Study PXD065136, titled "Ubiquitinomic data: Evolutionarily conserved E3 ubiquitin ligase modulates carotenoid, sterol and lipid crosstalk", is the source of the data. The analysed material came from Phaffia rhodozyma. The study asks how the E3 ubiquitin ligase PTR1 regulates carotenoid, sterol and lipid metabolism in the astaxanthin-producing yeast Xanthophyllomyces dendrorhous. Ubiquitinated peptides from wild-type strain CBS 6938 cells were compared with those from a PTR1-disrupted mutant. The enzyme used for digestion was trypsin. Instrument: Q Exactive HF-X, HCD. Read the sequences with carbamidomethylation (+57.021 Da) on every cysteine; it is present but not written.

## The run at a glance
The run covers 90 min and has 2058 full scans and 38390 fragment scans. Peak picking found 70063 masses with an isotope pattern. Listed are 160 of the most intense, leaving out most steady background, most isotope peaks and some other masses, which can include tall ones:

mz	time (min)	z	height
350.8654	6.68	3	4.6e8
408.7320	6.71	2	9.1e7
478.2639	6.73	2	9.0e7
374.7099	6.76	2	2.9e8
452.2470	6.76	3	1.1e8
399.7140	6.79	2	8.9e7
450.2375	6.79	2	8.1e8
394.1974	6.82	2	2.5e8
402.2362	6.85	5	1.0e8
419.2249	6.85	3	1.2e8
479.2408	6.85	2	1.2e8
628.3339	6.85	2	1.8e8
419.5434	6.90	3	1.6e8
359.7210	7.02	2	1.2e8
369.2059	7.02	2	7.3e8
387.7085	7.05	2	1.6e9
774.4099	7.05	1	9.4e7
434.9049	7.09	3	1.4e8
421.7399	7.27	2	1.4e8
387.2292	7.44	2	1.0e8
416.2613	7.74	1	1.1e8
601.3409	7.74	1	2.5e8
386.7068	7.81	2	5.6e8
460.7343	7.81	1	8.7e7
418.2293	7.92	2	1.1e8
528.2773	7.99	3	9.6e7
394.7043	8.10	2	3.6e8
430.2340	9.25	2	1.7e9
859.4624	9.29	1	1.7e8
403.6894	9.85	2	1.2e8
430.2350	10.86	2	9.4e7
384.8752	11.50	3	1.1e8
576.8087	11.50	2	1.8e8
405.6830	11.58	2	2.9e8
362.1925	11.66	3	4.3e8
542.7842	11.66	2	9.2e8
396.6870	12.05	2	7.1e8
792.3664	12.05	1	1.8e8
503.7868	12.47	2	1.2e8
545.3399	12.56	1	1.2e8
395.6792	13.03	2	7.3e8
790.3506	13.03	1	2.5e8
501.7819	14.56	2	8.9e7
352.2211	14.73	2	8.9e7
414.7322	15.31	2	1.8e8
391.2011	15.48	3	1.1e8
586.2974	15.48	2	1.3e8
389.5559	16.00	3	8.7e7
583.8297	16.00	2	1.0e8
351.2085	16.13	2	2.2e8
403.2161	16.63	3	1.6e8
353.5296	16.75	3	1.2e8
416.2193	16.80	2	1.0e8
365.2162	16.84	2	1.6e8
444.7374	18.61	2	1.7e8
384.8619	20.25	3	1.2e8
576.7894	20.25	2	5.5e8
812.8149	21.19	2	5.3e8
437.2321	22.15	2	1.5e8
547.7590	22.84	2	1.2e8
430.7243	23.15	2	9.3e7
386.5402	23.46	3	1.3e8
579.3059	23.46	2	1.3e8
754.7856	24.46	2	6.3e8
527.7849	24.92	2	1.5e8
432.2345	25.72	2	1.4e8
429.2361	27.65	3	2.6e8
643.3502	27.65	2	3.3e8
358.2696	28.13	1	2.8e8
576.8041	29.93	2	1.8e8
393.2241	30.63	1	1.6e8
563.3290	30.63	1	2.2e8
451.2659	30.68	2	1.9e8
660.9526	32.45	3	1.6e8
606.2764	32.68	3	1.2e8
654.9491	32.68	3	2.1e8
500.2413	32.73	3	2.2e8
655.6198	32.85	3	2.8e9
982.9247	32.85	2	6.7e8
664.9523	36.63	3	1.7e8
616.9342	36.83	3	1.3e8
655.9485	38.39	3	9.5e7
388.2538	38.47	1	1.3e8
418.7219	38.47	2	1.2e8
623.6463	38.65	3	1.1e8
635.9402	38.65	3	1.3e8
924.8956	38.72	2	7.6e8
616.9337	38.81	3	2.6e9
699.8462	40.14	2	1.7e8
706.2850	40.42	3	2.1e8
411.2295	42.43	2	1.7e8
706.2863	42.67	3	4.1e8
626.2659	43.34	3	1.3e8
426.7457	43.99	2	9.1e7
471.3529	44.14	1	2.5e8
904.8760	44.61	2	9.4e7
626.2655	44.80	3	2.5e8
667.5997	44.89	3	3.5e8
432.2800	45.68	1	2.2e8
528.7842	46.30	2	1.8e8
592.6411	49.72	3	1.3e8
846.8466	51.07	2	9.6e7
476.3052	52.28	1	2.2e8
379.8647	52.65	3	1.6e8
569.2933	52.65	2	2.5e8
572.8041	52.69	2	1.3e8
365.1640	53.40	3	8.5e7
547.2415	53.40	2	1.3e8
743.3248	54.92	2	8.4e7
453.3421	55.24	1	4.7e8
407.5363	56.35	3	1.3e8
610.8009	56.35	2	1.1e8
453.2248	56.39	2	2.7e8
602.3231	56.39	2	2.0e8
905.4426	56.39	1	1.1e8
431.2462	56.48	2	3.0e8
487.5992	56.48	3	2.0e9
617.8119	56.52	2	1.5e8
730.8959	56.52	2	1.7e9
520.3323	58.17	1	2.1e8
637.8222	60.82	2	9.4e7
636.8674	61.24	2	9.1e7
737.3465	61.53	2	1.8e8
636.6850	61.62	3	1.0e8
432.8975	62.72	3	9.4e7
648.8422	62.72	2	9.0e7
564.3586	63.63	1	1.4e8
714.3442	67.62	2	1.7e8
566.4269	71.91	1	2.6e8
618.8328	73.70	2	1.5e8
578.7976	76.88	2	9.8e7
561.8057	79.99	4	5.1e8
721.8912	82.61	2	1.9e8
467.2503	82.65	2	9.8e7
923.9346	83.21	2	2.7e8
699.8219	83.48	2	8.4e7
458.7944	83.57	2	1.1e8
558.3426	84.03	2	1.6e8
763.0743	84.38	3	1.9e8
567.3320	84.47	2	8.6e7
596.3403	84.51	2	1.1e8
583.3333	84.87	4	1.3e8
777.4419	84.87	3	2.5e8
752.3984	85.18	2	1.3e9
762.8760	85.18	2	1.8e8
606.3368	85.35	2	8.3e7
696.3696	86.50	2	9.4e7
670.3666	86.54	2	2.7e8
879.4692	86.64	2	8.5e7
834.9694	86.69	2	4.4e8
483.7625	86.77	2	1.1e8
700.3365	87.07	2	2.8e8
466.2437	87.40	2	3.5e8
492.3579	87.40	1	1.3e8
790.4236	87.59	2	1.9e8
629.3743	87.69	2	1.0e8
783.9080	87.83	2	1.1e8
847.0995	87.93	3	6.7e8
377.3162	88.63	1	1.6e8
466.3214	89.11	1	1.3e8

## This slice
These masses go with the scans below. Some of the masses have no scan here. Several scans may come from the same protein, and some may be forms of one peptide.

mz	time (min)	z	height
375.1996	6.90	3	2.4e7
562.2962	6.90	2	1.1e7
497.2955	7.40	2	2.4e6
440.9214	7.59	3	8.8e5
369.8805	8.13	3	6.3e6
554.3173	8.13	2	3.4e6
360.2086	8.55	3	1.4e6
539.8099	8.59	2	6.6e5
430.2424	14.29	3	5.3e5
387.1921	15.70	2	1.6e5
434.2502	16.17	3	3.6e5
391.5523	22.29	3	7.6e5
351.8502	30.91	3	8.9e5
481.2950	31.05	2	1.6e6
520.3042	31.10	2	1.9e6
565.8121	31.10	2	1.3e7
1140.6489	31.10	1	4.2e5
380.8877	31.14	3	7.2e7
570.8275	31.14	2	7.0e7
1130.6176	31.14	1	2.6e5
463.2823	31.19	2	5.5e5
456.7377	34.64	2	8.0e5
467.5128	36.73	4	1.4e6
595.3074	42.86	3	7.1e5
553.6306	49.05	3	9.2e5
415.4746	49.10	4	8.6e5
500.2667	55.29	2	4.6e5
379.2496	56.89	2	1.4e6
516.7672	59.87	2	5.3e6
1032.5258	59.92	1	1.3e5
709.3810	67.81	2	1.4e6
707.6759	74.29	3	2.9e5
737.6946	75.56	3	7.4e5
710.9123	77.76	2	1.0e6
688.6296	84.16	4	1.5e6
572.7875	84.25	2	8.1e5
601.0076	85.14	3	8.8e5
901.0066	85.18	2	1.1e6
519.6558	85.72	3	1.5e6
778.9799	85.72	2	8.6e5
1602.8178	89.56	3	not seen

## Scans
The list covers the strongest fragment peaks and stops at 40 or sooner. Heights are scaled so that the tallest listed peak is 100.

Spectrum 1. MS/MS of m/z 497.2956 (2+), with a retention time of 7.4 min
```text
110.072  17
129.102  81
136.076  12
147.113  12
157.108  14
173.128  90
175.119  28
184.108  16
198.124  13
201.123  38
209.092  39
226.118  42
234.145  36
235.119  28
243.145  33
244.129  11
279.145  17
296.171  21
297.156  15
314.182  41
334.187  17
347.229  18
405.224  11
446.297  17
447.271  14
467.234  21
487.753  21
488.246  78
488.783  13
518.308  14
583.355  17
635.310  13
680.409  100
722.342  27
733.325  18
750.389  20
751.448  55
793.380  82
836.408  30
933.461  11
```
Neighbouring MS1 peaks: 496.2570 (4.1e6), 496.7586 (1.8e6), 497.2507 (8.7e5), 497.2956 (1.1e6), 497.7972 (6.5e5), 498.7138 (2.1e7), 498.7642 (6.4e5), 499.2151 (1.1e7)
Best match: NKAPHVISK
Conf.: 0.99
Peak assignments: y6 680.41, y1-H2O 129.10, y7 751.45, b2-NH3 226.12, b3 314.18, y2 234.15, b2 243.15, b3-H2O 296.17, y3 347.23, immonium H 110.07, int. PHV 334.19, y5 583.36, y4 446.30, b3-NH3 297.16, int. PHVI 447.27, precursor-NH3^2 488.78, y1 147.11, int. APHV 405.22

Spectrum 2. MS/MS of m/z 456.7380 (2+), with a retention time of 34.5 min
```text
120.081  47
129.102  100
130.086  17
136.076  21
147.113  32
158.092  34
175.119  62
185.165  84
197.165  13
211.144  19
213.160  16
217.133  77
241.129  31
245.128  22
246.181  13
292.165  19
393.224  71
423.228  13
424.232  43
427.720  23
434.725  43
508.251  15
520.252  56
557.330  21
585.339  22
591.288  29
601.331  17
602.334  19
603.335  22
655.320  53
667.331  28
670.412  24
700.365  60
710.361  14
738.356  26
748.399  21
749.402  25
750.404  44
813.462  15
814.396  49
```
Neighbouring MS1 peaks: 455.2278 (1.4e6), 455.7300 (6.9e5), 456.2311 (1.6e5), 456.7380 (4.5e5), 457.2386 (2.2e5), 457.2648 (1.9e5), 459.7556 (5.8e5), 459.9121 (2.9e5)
Best match: TRFDAFR
Conf.: 0.99
Peak assignments: y3 393.22, y1 175.12, b4 520.25, y5 655.32, immonium F 120.08, y1-NH3 158.09, b2-NH3 241.13, b5 591.29, b6 738.36, y4 508.25, a6 710.36

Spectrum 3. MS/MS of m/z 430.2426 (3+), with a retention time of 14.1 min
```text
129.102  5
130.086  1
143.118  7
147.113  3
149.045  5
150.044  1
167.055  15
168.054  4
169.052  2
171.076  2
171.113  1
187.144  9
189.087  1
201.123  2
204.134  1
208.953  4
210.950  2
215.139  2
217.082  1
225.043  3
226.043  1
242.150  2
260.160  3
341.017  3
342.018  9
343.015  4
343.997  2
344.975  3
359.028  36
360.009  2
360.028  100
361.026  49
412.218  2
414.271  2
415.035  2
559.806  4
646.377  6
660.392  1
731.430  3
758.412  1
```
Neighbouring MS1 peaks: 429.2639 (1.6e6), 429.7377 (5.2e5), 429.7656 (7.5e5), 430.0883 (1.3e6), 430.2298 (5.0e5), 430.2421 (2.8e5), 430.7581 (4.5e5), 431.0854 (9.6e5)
Best match: no peptide assigned

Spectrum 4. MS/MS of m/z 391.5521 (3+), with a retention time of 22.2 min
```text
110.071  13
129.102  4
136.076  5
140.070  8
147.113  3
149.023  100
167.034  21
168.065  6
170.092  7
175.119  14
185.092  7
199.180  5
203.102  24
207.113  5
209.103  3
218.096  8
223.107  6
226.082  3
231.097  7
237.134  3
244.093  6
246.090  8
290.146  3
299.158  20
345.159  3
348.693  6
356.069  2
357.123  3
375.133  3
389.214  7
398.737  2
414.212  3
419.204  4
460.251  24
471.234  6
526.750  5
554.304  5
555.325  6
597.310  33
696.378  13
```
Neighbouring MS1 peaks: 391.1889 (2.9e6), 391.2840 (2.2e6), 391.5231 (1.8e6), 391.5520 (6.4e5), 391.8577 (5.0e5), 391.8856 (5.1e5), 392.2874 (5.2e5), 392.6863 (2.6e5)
Best match: VYNHAIAGTVK
Conf.: 0.60
Peak assignments: immonium H 110.07, immonium Y 136.08, y1-H2O 129.10, y1 147.11, y8^2 398.74

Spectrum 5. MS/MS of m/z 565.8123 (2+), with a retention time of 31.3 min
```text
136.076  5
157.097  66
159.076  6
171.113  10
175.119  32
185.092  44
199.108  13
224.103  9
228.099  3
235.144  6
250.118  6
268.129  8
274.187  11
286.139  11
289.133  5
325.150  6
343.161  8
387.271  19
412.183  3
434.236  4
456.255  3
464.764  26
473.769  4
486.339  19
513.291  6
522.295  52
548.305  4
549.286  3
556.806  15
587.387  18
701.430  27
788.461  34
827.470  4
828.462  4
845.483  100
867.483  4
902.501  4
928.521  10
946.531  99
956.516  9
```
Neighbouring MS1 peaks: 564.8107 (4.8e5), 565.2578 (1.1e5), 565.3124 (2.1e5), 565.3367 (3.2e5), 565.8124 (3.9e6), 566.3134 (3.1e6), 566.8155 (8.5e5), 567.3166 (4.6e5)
Best match: SPTGSNTVLVR
Conf.: 0.99
Peak assignments: y8 845.48, y9 946.53, a2 157.10, y10^2 522.30, b2 185.09, y7 788.46, y1 175.12, y6 701.43, y9-H2O^2 464.76, y3 387.27, y4 486.34, y5 587.39, precursor-H2O^2 556.81, int. PT 199.11, y2 274.19, b3 286.14, int. PT-CO 171.11, y9-H2O 928.52, b4 343.16, b3-H2O 268.13, y10-H2O^2 513.29, int. TG 159.08, b4-H2O 325.15, y8-H2O 827.47, y8-NH3 828.46, y9^2 473.77, b5-H2O 412.18

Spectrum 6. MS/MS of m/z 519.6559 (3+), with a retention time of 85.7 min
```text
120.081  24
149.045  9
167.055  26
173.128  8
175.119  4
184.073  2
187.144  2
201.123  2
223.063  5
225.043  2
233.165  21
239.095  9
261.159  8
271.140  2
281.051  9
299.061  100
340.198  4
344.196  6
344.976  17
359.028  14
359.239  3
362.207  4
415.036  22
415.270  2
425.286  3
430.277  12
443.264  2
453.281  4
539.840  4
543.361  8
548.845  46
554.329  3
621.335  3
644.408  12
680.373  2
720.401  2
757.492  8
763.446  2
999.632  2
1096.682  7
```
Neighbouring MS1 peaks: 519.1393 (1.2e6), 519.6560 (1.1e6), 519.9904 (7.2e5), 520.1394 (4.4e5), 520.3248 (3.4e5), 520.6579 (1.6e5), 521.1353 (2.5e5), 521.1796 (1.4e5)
Best match: FLTVPK(+114.04)LTIAALR
Conf.: 0.99
Peak assignments: y9^2 548.85, immonium F 120.08, a2 233.17, y4 430.28, y6 644.41, y7 757.49, int. TV-CO 173.13, y5 543.36, b2 261.16, y9 1096.68, b3-H2O 344.20, int. PK(+114.04) 340.20, y9-H2O^2 539.84, y1 175.12, int. PK(+114.04)L 453.28, b3 362.21, y3 359.24, int. PK(+114.04)LT 554.33, int. TV 201.12, b4-H2O 443.26, y8 999.63

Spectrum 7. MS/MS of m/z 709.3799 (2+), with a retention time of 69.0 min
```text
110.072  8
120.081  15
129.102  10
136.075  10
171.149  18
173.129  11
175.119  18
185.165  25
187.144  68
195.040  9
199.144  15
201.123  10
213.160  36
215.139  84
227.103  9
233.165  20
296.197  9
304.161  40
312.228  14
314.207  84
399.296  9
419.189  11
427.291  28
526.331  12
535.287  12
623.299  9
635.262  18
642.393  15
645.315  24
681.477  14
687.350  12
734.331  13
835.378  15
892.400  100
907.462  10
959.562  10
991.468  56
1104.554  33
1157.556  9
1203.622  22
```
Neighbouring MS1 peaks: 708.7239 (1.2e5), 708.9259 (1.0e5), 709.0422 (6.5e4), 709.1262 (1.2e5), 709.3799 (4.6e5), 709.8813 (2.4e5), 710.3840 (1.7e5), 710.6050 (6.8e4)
Best match: TIVLVGTVTDDER
Conf.: 0.99
Peak assignments: y8 892.40, b3 314.21, b2 215.14, a2 187.14, y9 991.47, y2 304.16, int. IV 213.16, y10 1104.55, b4 427.29, int. IV-CO 185.17, y11 1203.62, y1 175.12, y5 635.26, y7 835.38, int. VLV 312.23, y6 734.33, int. TV-CO 173.13, y3 419.19, int. TV 201.12, b3-H2O 296.20, a4 399.30

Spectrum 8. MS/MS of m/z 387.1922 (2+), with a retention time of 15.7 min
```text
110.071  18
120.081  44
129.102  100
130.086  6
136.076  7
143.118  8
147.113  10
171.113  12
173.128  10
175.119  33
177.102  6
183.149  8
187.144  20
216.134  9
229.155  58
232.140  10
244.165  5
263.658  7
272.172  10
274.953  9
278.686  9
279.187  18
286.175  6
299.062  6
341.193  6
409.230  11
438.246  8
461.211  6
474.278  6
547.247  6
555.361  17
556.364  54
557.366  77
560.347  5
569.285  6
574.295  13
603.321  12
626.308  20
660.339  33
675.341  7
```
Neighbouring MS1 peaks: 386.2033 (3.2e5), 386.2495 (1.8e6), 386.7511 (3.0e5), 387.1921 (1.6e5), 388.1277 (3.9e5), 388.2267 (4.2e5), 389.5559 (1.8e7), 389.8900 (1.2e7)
Best match: FGMGPHK
Conf.: 0.85
Peak assignments: y1-H2O 129.10, immonium F 120.08, y6 626.31, immonium H 110.07, y1 147.11, y4 438.25, a2 177.10, y5 569.29, y1-NH3 130.09

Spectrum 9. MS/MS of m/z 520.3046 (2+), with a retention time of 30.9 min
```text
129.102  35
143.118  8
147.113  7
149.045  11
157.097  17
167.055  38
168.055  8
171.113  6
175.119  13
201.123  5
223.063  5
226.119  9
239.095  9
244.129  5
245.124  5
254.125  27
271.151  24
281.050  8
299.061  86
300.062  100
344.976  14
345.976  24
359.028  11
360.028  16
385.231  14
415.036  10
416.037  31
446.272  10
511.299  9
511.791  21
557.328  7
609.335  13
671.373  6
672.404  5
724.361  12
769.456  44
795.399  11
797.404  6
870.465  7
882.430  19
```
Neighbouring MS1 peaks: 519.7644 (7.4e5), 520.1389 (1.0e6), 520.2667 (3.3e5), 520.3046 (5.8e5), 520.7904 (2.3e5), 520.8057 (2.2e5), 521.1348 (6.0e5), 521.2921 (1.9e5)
Best match: NRPPLSISR
Conf.: 0.70
Peak assignments: y7 769.46, b2-NH3 254.13, b2 271.15, precursor-NH3^2 511.79, y7^2 385.23, y1 175.12, precursor-H2O^2 511.30, y2-NH3 245.12, y6 672.40

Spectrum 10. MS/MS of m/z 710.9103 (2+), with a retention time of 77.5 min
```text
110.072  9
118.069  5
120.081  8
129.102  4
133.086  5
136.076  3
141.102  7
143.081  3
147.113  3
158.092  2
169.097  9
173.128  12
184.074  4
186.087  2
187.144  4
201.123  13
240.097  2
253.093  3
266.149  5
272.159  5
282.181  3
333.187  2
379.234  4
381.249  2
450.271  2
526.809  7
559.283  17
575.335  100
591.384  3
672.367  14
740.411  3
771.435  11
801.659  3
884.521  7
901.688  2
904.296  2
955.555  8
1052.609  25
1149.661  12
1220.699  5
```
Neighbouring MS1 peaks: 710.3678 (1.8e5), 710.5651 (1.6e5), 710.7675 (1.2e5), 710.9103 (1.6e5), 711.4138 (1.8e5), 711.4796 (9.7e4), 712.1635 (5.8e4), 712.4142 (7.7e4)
Best match: TVAPPALVLPEASR
Conf.: 0.99
Peak assignments: y11^2 575.34, y10 1052.61, y5 559.28, y6 672.37, b2 201.12, y11 1149.66, a2 173.13, y7 771.44, int. AP 169.10, y9 955.56, int. AP-CO 141.10, y10^2 526.81, y8 884.52, y12 1220.70, int. APP 266.15, b3 272.16, int. PPAL 379.23, int. PAL 282.18, int. PPALVL 591.38, y3 333.19, int. PALV 381.25, y1-NH3 158.09

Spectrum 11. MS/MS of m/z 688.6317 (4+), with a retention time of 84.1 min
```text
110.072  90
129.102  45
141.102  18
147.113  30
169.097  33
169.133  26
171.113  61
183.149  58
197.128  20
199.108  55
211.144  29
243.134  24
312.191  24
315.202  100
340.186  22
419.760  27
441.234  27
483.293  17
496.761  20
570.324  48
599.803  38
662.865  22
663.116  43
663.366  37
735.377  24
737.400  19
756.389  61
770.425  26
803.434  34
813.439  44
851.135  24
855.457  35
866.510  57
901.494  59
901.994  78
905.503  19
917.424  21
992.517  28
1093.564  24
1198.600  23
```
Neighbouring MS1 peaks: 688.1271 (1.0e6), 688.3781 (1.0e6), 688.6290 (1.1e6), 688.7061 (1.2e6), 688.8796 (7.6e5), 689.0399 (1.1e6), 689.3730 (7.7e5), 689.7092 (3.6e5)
Best match: TITEHIPLPVQPPIIPNQTGTSNVGK
Conf.: 0.60
Peak assignments: immonium H 110.07, y1-H2O 129.10, y12-NH3^2 599.80, y25^4 663.37, y1 147.11, y12-NH3 1198.60, b2-H2O 197.13, b8 905.50

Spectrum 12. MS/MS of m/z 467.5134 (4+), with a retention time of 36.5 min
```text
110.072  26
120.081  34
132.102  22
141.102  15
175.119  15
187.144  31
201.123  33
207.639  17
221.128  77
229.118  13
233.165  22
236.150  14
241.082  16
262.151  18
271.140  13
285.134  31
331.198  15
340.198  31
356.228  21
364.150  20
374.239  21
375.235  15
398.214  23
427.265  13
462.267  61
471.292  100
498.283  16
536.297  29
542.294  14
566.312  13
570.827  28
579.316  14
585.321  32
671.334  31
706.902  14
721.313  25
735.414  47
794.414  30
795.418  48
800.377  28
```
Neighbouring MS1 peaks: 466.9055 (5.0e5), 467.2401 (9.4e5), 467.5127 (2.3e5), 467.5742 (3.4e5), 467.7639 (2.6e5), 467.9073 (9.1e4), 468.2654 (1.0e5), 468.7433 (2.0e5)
Best match: LFHSK(+114.04)TNRPPLSISR
Conf.: 0.99
Peak assignments: y4 462.27, y12^2 735.41, immonium F 120.08, y14^3 585.32, y13^3 536.30, y10^2 570.83, immonium H 110.07, b3 398.21, a2 233.17, y2 262.15, y1 175.12, y3 375.24

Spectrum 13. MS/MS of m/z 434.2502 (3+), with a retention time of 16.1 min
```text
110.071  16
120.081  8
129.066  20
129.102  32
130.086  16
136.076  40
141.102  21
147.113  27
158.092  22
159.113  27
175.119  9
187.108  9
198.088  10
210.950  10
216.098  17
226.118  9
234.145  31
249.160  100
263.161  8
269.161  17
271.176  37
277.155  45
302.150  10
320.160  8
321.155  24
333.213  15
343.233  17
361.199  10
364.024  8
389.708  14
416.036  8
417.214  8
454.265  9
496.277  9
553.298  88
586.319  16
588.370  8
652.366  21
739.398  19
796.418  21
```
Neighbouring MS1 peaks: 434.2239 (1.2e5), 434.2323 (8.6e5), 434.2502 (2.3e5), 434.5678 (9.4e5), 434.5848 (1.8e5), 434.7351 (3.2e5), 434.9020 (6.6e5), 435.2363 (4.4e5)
Best match: KVYNHAIAGTVK
Conf.: 0.60
Peak assignments: immonium Y 136.08, y1-H2O 129.10, y1 147.11, y1-NH3 130.09, immonium H 110.07, y6 588.37
Further peaks fit a co-eluting peptide: AGSVGYVSK/2 at m/z 434.23, with b2 129.07, b3 216.10, y2 234.15, y3 333.21, y4 496.28, y5 553.30, y6 652.37, y7 739.40, y8 796.42

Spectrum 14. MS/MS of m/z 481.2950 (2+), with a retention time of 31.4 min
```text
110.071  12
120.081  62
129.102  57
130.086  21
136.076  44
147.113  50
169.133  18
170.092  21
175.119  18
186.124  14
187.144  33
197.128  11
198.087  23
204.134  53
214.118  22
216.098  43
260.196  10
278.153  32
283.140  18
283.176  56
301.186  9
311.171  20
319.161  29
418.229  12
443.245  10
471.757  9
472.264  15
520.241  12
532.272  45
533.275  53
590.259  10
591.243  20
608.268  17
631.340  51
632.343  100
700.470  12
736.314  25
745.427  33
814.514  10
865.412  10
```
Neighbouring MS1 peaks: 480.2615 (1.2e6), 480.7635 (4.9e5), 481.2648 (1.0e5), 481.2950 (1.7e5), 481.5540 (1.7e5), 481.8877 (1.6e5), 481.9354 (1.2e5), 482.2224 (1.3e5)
Best match: FNK(+114.04)VVLK
Conf.: 0.90
Peak assignments: immonium F 120.08, y1-H2O 129.10, y1 147.11, y1-NH3 130.09, y5 700.47, y2 260.20, y6 814.51
Further peaks fit a co-eluting peptide: GGTLVNVDGK/2 at m/z 480.26, with y2 204.13, b3 216.10, y3 319.16, y4 418.23, y5 532.27, y6 631.34

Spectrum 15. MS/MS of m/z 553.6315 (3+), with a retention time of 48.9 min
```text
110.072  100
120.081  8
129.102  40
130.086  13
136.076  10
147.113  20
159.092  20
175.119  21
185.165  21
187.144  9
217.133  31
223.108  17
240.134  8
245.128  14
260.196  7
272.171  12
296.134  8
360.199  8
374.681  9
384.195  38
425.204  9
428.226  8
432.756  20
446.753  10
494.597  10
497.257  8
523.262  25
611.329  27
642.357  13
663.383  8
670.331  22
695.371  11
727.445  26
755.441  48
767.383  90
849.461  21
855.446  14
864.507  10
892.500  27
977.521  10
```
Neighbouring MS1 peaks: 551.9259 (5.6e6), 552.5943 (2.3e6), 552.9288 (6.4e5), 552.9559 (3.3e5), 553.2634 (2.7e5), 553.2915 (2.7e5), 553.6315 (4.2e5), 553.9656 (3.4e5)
Best match: ISRPTSLHPFNAYR
Conf.: 0.90
Peak assignments: immonium H 110.07, y6 767.38, b7 755.44, y6^2 384.20, int. PF-CO 217.13, b8 892.50, a7 727.45, y4 523.26, y5 670.33, y1 175.12, int. PF 245.13, b6 642.36, a8 864.51, immonium Y 136.08, b8^2 446.75, immonium F 120.08

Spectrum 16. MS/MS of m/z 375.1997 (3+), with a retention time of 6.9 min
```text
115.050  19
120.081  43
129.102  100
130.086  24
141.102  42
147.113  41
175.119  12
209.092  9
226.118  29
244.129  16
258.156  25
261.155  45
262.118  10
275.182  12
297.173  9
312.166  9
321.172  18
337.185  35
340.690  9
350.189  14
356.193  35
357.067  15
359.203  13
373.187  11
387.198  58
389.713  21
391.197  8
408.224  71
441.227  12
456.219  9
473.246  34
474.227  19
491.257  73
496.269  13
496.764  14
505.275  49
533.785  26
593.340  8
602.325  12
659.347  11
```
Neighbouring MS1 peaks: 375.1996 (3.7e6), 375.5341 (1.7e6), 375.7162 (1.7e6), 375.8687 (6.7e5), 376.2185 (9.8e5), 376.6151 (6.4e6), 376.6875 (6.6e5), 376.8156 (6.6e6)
Best match: RTESK(+114.04)FNK
Conf.: 0.99
Peak assignments: y1-H2O 129.10, y3 408.22, b3 387.20, y2 261.16, immonium F 120.08, y1 147.11, b2 258.16, y1-NH3 130.09, b4 474.23, y2-NH3 244.13, a3 359.20, b4-H2O 456.22, y3-NH3 391.20

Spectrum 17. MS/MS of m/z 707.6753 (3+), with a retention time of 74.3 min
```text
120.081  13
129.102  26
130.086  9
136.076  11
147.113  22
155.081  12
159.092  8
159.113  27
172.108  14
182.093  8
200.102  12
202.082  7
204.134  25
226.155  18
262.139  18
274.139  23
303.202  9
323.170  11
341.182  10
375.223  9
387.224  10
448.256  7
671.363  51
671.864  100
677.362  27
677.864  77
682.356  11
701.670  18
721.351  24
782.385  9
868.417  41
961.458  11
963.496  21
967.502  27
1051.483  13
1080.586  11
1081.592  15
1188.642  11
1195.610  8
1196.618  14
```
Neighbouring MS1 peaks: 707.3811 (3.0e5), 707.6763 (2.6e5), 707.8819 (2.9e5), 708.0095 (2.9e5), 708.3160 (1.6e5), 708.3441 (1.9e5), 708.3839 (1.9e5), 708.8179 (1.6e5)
Best match: QASVGDCNTPKPGLMDFVGK
Conf.: 0.90
Peak assignments: y16^2 868.42, y1-H2O 129.10, y2 204.13, y1 147.11, y9 963.50, precursor-H2O^3 701.67, a2 172.11, immonium F 120.08, b2 200.10, y18^2 961.46, y11 1188.64, y14^2 782.39, y3 303.20, y1-NH3 130.09, b2-H2O 182.09

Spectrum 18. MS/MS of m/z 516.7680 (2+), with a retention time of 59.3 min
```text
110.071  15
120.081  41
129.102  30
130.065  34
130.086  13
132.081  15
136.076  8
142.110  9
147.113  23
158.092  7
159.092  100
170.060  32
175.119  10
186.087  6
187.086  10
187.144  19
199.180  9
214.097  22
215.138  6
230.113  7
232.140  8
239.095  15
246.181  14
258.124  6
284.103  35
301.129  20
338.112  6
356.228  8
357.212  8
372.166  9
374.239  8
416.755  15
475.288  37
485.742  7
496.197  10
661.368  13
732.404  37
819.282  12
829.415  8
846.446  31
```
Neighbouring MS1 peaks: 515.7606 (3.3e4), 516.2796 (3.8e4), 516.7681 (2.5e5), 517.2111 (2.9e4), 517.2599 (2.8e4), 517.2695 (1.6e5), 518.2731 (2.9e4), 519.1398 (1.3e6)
Best match: WNAWTQVK
Conf.: 0.99
Peak assignments: immonium W 159.09, y6 732.40, y4 475.29, b2-NH3 284.10, y7 846.45, y1-H2O 129.10, y1 147.11, b2 301.13, y2 246.18, y5 661.37, y1-NH3 130.09, b3 372.17, y3-H2O 356.23, y7-NH3 829.42, y3 374.24, y3-NH3 357.21, int. TQ 230.11, int. NA-CO 158.09, int. NA 186.09, int. AW 258.12

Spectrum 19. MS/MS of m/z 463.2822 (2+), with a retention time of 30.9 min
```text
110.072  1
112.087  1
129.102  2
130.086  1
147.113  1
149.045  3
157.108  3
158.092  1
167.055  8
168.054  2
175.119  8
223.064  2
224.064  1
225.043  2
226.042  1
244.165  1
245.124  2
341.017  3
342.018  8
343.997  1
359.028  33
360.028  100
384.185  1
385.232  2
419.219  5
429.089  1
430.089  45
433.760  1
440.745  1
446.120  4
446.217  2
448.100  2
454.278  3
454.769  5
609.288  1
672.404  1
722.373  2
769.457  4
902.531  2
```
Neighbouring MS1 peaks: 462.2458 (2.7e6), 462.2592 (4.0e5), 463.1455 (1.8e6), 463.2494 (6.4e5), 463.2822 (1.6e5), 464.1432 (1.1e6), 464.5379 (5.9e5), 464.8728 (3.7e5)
Best match: RPPLSISR
Conf.: 0.85
Peak assignments: y1 175.12, precursor-NH3^2 454.77, y7 769.46, y1-H2O 157.11, precursor-H2O^2 454.28, y2-NH3 245.12, y7^2 385.23, y6 672.40, y1-NH3 158.09, immonium R-NH3 112.09

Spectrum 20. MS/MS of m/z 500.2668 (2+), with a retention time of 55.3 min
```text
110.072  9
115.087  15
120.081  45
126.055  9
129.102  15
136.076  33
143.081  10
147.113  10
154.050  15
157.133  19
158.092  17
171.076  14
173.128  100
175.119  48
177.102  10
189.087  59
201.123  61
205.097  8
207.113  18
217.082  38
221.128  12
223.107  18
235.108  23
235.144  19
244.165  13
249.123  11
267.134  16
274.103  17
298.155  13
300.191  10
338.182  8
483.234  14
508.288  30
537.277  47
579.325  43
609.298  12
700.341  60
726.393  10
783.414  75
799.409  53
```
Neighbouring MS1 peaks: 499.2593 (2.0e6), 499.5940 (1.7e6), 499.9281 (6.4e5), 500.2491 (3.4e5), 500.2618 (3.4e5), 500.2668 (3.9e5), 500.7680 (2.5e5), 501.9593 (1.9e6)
Best match: SIVYGSFAR
Conf.: 0.80
Peak assignments: a2 173.13, b2 201.12, y6 700.34, y7 799.41, y1 175.12, y5 537.28, immonium F 120.08, immonium Y 136.08, int. SF 235.11, int. SF-CO 207.11, y1-NH3 158.09, b3 300.19

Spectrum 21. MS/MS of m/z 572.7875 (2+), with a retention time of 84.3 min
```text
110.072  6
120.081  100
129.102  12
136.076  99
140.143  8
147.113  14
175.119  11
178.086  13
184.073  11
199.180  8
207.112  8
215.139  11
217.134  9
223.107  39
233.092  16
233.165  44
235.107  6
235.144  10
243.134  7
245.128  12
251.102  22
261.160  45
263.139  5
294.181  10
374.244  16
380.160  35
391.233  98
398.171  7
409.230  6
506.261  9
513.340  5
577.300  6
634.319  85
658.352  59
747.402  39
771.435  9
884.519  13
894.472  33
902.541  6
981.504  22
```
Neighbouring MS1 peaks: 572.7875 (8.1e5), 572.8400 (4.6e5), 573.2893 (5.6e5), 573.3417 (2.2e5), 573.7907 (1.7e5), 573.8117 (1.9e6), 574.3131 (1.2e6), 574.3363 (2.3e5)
Best match: YSFIGADPFK
Conf.: 0.99
Peak assignments: immonium F 120.08, immonium Y 136.08, y3 391.23, y6 634.32, int. FI 261.16, int. FI-CO 233.17, y7 747.40, a2 223.11, b3-H2O 380.16, y8 894.47, y9 981.50, b2 251.10, b2-H2O 233.09, y1 147.11, y1-H2O 129.10, int. PF 245.13, y2 294.18, y4 506.26, int. PF-CO 217.13, int. SF-CO 207.11, b3 398.17, int. SF 235.11, y5 577.30

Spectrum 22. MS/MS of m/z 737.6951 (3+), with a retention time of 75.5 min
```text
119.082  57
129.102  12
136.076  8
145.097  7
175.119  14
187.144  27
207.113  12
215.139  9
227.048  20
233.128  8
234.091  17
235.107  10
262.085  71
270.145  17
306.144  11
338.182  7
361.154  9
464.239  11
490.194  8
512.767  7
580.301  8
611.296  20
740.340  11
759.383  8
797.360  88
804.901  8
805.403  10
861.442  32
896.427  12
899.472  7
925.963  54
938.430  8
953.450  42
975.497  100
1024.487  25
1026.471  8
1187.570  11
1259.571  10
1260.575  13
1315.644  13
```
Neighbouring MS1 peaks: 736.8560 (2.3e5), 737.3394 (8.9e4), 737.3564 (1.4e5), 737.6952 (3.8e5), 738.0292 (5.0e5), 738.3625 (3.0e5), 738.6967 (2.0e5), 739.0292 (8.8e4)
Best match: TCVEIRPAPYAGVGECLYR
Conf.: 0.99
Peak assignments: y17^2 975.50, y6 797.36, b2 262.09, y16^2 925.96, y8 953.45, y15^2 861.44, y9 1024.49, y4 611.30, a2 234.09, y1 175.12, b12 1315.64, y7 896.43, int. YA-CO 207.11, y5 740.34, b8^2 464.24, int. YA 235.11, y14^2+i 805.40, b3 361.15, y14^2 804.90, immonium Y 136.08, b4 490.19, b6 759.38, b9^2 512.77, y2 338.18

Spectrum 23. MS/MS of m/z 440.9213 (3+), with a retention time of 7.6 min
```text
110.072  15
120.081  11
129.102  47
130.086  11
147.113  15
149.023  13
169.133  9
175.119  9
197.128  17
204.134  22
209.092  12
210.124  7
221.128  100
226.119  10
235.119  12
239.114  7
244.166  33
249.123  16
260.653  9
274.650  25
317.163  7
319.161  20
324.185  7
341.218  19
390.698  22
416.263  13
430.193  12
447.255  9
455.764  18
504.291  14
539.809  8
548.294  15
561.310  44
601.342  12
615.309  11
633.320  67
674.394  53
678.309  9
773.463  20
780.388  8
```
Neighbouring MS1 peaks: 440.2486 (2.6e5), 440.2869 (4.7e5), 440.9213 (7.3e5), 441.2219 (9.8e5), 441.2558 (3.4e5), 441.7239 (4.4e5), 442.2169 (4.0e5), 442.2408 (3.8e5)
Compared with scan 1, the neutral mass is about 327.17 Da heavier. Shifted by that mass: scan 1's y2 to 561.31 (y4 here), y3 to 674.39 (y5 here), y4 to 773.46 (y6 here).
Best match: NKAPHVISK(+114.04)GR
Conf.: 0.99
Peak assignments: y5 674.39, y4 561.31, b5^2 274.65, y6 773.46, y7^2 455.76, b5 548.29, immonium H 110.07, y8^2 504.29, b2-NH3 226.12, y1 175.12, y7-NH3^2 447.26, y9^2 539.81, b6^2 324.19

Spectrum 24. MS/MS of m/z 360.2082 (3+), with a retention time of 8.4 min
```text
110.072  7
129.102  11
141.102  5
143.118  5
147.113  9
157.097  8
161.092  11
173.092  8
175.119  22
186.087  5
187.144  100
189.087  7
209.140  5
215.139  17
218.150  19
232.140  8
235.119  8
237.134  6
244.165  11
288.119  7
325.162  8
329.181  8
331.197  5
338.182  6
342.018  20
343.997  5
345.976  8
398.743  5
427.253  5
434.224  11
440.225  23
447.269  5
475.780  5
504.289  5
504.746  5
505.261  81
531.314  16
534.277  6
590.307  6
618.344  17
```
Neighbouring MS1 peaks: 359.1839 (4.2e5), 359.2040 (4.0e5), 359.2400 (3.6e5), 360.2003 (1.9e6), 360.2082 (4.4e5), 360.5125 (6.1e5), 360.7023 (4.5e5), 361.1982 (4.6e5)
Best match: APHVISK(+114.04)GR
Conf.: 0.90
Peak assignments: y1 175.12, y2 232.14, immonium H 110.07, y8^2 504.29, a2 141.10

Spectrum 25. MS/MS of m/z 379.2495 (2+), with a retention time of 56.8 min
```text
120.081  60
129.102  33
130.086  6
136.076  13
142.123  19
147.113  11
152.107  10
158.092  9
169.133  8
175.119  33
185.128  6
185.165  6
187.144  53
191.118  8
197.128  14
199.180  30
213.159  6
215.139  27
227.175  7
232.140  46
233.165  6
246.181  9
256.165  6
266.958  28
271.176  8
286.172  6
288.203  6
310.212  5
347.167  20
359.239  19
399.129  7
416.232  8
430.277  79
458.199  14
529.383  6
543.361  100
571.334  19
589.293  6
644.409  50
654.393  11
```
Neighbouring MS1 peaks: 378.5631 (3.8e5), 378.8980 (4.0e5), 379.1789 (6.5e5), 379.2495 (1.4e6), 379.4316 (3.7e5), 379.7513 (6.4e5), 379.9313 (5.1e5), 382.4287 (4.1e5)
Against scan 6, the neutral mass is about 799.46 Da lighter. Shared peaks include that scan's y1, y3, y4, y5 and y6.
Best match: LTIAALR
Conf.: 0.99
Peak assignments: y5 543.36, y4 430.28, a2 187.14, y6 644.41, y1 175.12, b2 215.14, y3 359.24, b2-H2O 197.13, y1-NH3 158.09, y2-NH3 271.18, int. IA 185.13, y2 288.20, int. IAA 256.17, b3-H2O 310.21

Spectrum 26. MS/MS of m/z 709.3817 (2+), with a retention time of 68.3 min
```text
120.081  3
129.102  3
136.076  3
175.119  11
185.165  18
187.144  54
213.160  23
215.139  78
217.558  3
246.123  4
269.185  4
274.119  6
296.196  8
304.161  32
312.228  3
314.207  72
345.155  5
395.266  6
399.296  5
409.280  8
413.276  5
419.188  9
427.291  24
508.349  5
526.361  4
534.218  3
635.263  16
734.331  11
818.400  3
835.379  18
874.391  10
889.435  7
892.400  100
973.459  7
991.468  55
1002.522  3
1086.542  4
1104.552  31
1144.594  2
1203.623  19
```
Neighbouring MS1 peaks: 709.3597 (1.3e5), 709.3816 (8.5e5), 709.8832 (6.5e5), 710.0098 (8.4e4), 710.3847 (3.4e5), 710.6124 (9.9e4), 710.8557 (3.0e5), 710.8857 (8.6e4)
Same precursor as scan 7. Recurring here: that scan's y3, y5, y6, y7, y8, y9, y10 and y11.
Best match: TIVLVGTVTDDER
Conf.: 0.99
Peak assignments: y8 892.40, b2 215.14, b3 314.21, y9 991.47, a2 187.14, y2 304.16, y10 1104.55, b4 427.29, int. IV 213.16, y11 1203.62, y7 835.38, int. IV-CO 185.17, y5 635.26, y6 734.33, y1 175.12, y8-H2O 874.39, y3 419.19, b3-H2O 296.20, b4-H2O 409.28, y9-H2O 973.46, a4 399.30, b5-H2O 508.35, y10-H2O 1086.54, b5 526.36, y4 534.22, int. VLV 312.23

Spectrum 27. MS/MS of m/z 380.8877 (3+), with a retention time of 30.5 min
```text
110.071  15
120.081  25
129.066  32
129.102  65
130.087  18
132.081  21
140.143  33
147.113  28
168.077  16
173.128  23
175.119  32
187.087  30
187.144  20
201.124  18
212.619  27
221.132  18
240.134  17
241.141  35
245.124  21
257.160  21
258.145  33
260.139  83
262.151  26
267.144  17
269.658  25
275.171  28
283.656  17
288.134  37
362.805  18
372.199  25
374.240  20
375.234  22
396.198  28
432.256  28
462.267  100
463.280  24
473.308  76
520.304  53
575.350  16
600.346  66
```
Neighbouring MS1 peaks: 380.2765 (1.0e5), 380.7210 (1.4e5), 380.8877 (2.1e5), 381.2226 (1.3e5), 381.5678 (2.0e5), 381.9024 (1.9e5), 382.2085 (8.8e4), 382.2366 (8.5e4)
Against scan 12, this peptide measures about 726.38 Da lighter. Shared peaks include that scan's y1, y2, y3 and y4.
Best match: TNRPPLSISR
Conf.: 0.99
Peak assignments: y4 462.27, y9^2 520.30, y1 175.12, y2 262.15, b3 372.20, y8^2 463.28, y3 375.23, y2-NH3 245.12, b5^2 283.66, y5 575.35

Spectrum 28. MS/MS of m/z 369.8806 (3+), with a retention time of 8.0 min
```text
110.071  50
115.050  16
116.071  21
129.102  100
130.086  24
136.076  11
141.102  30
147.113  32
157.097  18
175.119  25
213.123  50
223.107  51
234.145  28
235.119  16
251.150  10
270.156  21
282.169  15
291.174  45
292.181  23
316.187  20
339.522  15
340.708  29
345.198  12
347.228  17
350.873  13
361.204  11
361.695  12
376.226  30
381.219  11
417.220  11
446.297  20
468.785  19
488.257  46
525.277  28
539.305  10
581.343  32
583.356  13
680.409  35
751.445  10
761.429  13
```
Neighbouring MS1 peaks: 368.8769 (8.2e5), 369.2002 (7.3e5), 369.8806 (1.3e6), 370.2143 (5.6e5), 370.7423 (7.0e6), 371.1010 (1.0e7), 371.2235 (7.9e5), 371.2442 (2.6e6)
Compared with scan 1, this peptide measures about 114.04 Da heavier. The peaks in common include that scan's y1, y2, y3, y4, y5, y6 and y7.
Best match: NK(+114.04)APHVISK
Conf.: 0.99
Peak assignments: y1-H2O 129.10, immonium H 110.07, y6 680.41, y1 147.11, y7^2 376.23, y6^2 340.71, y2 234.15, b4 525.28, y1-NH3 130.09, y5^2 292.18, y4 446.30, y3 347.23, y5 583.36, y7 751.45

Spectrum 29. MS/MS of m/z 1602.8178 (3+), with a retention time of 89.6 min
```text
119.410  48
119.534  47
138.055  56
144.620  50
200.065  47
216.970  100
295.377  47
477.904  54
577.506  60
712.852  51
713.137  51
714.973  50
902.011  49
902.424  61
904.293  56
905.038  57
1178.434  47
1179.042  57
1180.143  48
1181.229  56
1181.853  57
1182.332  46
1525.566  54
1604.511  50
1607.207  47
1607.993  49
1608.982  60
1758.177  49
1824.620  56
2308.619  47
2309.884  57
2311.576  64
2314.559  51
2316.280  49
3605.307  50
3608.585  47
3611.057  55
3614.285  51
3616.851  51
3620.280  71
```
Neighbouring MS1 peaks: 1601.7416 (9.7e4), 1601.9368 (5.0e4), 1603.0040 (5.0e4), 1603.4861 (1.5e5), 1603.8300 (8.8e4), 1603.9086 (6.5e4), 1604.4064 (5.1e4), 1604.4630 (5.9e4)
Best match: no confident match

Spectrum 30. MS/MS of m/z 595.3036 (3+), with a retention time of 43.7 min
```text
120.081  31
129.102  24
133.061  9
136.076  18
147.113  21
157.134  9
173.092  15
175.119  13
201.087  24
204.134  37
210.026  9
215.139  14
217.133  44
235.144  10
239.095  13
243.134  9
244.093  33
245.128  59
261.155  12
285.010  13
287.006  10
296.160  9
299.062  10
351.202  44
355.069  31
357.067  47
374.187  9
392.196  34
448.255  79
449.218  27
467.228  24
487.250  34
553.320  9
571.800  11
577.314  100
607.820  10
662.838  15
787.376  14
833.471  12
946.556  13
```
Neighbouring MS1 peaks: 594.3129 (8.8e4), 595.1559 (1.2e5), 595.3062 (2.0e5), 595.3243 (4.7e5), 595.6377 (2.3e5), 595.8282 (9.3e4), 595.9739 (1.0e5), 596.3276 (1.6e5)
Best match: EALEQAIK(+114.04)YHPENK
Conf.: 0.90
Peak assignments: y4 487.25, y1-H2O 129.10, b2 201.09, y1 147.11, immonium Y 136.08, a2 173.09, y10-NH3^2 662.84, y6 787.38, y2 261.16, y8^2 571.80, b3-H2O 296.16

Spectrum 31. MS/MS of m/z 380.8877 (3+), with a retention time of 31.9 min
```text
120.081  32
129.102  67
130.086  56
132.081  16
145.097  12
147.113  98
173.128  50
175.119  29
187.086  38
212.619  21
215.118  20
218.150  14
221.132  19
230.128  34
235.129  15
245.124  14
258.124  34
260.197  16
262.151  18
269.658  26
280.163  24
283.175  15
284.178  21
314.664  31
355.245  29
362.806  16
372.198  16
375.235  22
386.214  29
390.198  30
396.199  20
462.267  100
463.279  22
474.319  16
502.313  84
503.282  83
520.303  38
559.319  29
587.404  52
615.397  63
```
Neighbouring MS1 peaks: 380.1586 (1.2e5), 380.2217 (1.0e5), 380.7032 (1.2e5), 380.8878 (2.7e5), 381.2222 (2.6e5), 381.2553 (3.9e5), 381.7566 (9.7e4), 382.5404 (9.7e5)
The same precursor as scan 27. The peaks in common include that scan's b3, y1, y2, y3, y4, y8^2 and y9^2.
Best match: TNRPPLSISR
Conf.: 0.98
Peak assignments: y4 462.27, y9^2 520.30, y1 175.12, y8^2 463.28, y3 375.24, y2 262.15, b3 372.20, b4^2 235.13, y2-NH3 245.12

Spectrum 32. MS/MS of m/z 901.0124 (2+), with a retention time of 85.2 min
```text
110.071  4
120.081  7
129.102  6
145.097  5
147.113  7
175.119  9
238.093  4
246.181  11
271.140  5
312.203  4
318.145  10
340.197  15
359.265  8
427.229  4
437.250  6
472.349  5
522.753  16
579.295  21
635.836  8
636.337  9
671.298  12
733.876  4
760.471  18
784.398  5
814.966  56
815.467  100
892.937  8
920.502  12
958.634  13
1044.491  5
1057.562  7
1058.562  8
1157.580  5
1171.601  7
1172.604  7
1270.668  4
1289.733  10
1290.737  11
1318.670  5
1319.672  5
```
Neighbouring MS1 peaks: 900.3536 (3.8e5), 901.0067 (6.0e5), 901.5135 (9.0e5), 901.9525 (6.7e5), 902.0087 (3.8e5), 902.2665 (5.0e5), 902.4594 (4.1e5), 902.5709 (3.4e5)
Best match: TAPK(+114.04)SEDPYLLLLVK
Conf.: 0.99
Peak assignments: y13^2+i 815.47, y13^2 814.97, y8 958.63, int. PK(+114.04)SED 671.30, y11+i 1290.74, y2 246.18, y11 1289.73, y3 359.27, y1 147.11, y1-H2O 129.10, y4 472.35, a2 145.10, int. PK(+114.04)S 427.23

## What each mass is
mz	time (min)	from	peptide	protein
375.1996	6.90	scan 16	RTESK(+114.04)FNK	60s ribosomal protein l18 (A0A0F7SM17)
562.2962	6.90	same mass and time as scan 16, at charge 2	RTESK(+114.04)FNK	60s ribosomal protein l18 (A0A0F7SM17)
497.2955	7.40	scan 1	NKAPHVISK	60s ribosomal protein l18 (A0A0F7SM17)
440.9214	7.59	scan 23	NKAPHVISK(+114.04)GR	60s ribosomal protein l18 (A0A0F7SM17)
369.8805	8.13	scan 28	NK(+114.04)APHVISK	60s ribosomal protein l18 (A0A0F7SM17)
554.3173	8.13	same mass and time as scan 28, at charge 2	NK(+114.04)APHVISK	60s ribosomal protein l18 (A0A0F7SM17)
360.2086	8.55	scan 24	APHVISK(+114.04)GR	60s ribosomal protein l18 (A0A0F7SM17)
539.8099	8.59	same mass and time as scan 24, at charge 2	APHVISK(+114.04)GR	60s ribosomal protein l18 (A0A0F7SM17)
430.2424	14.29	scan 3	unassigned	-
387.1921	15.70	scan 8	FGMGPHK	60s ribosomal protein l18 (A0A0F7SM17)
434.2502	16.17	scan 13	KVYNHAIAGTVK (uncertain)	anthranilate synthase (A0A0F7SWV7), if the peptide is right
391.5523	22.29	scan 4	VYNHAIAGTVK (uncertain)	anthranilate synthase (A0A0F7SWV7), if the peptide is right
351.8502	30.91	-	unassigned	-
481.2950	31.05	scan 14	FNK(+114.04)VVLK	60s ribosomal protein l18 (A0A0F7SM17)
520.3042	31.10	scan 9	NRPPLSISR (uncertain)	60s ribosomal protein l18 (A0A0F7SM17), if the peptide is right
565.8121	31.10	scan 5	SPTGSNTVLVR	60s ribosomal protein l18 (A0A0F7SM17)
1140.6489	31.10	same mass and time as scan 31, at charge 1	TNRPPLSISR	60s ribosomal protein l18 (A0A0F7SM17)
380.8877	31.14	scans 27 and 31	TNRPPLSISR	60s ribosomal protein l18 (A0A0F7SM17)
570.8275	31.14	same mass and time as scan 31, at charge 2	TNRPPLSISR	60s ribosomal protein l18 (A0A0F7SM17)
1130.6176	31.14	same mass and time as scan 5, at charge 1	SPTGSNTVLVR	60s ribosomal protein l18 (A0A0F7SM17)
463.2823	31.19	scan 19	RPPLSISR	60s ribosomal protein l18 (A0A0F7SM17)
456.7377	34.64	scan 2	TRFDAFR	anthranilate synthase (A0A0F7SWV7)
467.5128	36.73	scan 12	LFHSK(+114.04)TNRPPLSISR	60s ribosomal protein l18 (A0A0F7SM17)
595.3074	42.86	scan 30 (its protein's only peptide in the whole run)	EALEQAIK(+114.04)YHPENK	3-dehydrosphinganine reductase (A0A0F7SNX3) (rests on one peptide)
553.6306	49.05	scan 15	ISRPTSLHPFNAYR	anthranilate synthase (A0A0F7SWV7)
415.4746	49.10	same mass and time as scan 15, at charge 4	ISRPTSLHPFNAYR	anthranilate synthase (A0A0F7SWV7)
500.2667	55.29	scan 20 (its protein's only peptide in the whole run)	SIVYGSFAR (uncertain)	YAF9, if the peptide is right (rests on one peptide)
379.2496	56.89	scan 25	LTIAALR	60s ribosomal protein l18 (A0A0F7SM17)
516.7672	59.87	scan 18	WNAWTQVK	Acyl-CoA-binding protein (A0A0F7SH47)
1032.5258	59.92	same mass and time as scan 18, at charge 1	WNAWTQVK	Acyl-CoA-binding protein (A0A0F7SH47)
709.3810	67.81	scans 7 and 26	TIVLVGTVTDDER	60s ribosomal protein l18 (A0A0F7SM17)
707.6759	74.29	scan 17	QASVGDCNTPKPGLMDFVGK	Acyl-CoA-binding protein (A0A0F7SH47)
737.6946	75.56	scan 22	TCVEIRPAPYAGVGECLYR	Mitochondrial substrate/solute carrier (A0A0F7SW31)
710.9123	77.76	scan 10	TVAPPALVLPEASR	Mitochondrial substrate/solute carrier (A0A0F7SW31)
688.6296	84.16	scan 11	TITEHIPLPVQPPIIPNQTGTSNVGK (uncertain)	anthranilate synthase (A0A0F7SWV7), if the peptide is right
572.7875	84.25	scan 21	YSFIGADPFK	anthranilate synthase (A0A0F7SWV7)
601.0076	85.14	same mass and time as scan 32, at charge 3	TAPK(+114.04)SEDPYLLLLVK	60s ribosomal protein l18 (A0A0F7SM17)
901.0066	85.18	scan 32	TAPK(+114.04)SEDPYLLLLVK	60s ribosomal protein l18 (A0A0F7SM17)
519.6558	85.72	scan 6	FLTVPK(+114.04)LTIAALR	60s ribosomal protein l18 (A0A0F7SM17)
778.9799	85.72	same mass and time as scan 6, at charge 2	FLTVPK(+114.04)LTIAALR	60s ribosomal protein l18 (A0A0F7SM17)
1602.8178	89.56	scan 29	unassigned	-

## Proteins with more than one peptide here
- Scans 1, 5, 6, 7, 8, 12, 14, 16, 19, 23, 24, 25, 26, 27, 28, 31 and 32: 14 peptides of 60s ribosomal protein l18 (A0A0F7SM17, Phaffia rhodozyma). These scans cover residues 74-88, 96-107, 109-123, 138-163, 189-199 and 211-228 of its 244 residues. Scan 9 may belong here too.
- Scans 2, 15 and 21: 3 peptides of anthranilate synthase (A0A0F7SWV7, Phaffia rhodozyma). These scans cover residues 69-78, 260-273 and 395-401 of its 505 residues. Scans 4, 11 and 13 may belong here too.
- Scans 10 and 22: 2 peptides of Mitochondrial substrate/solute carrier (A0A0F7SW31, Phaffia rhodozyma). These scans cover residues 11-24 and 396-414 of its 473 residues.
- Scans 17 and 18: 2 peptides of Acyl-CoA-binding protein (A0A0F7SH47, Phaffia rhodozyma). These scans cover residues 38-57 and 60-67 of its 105 residues.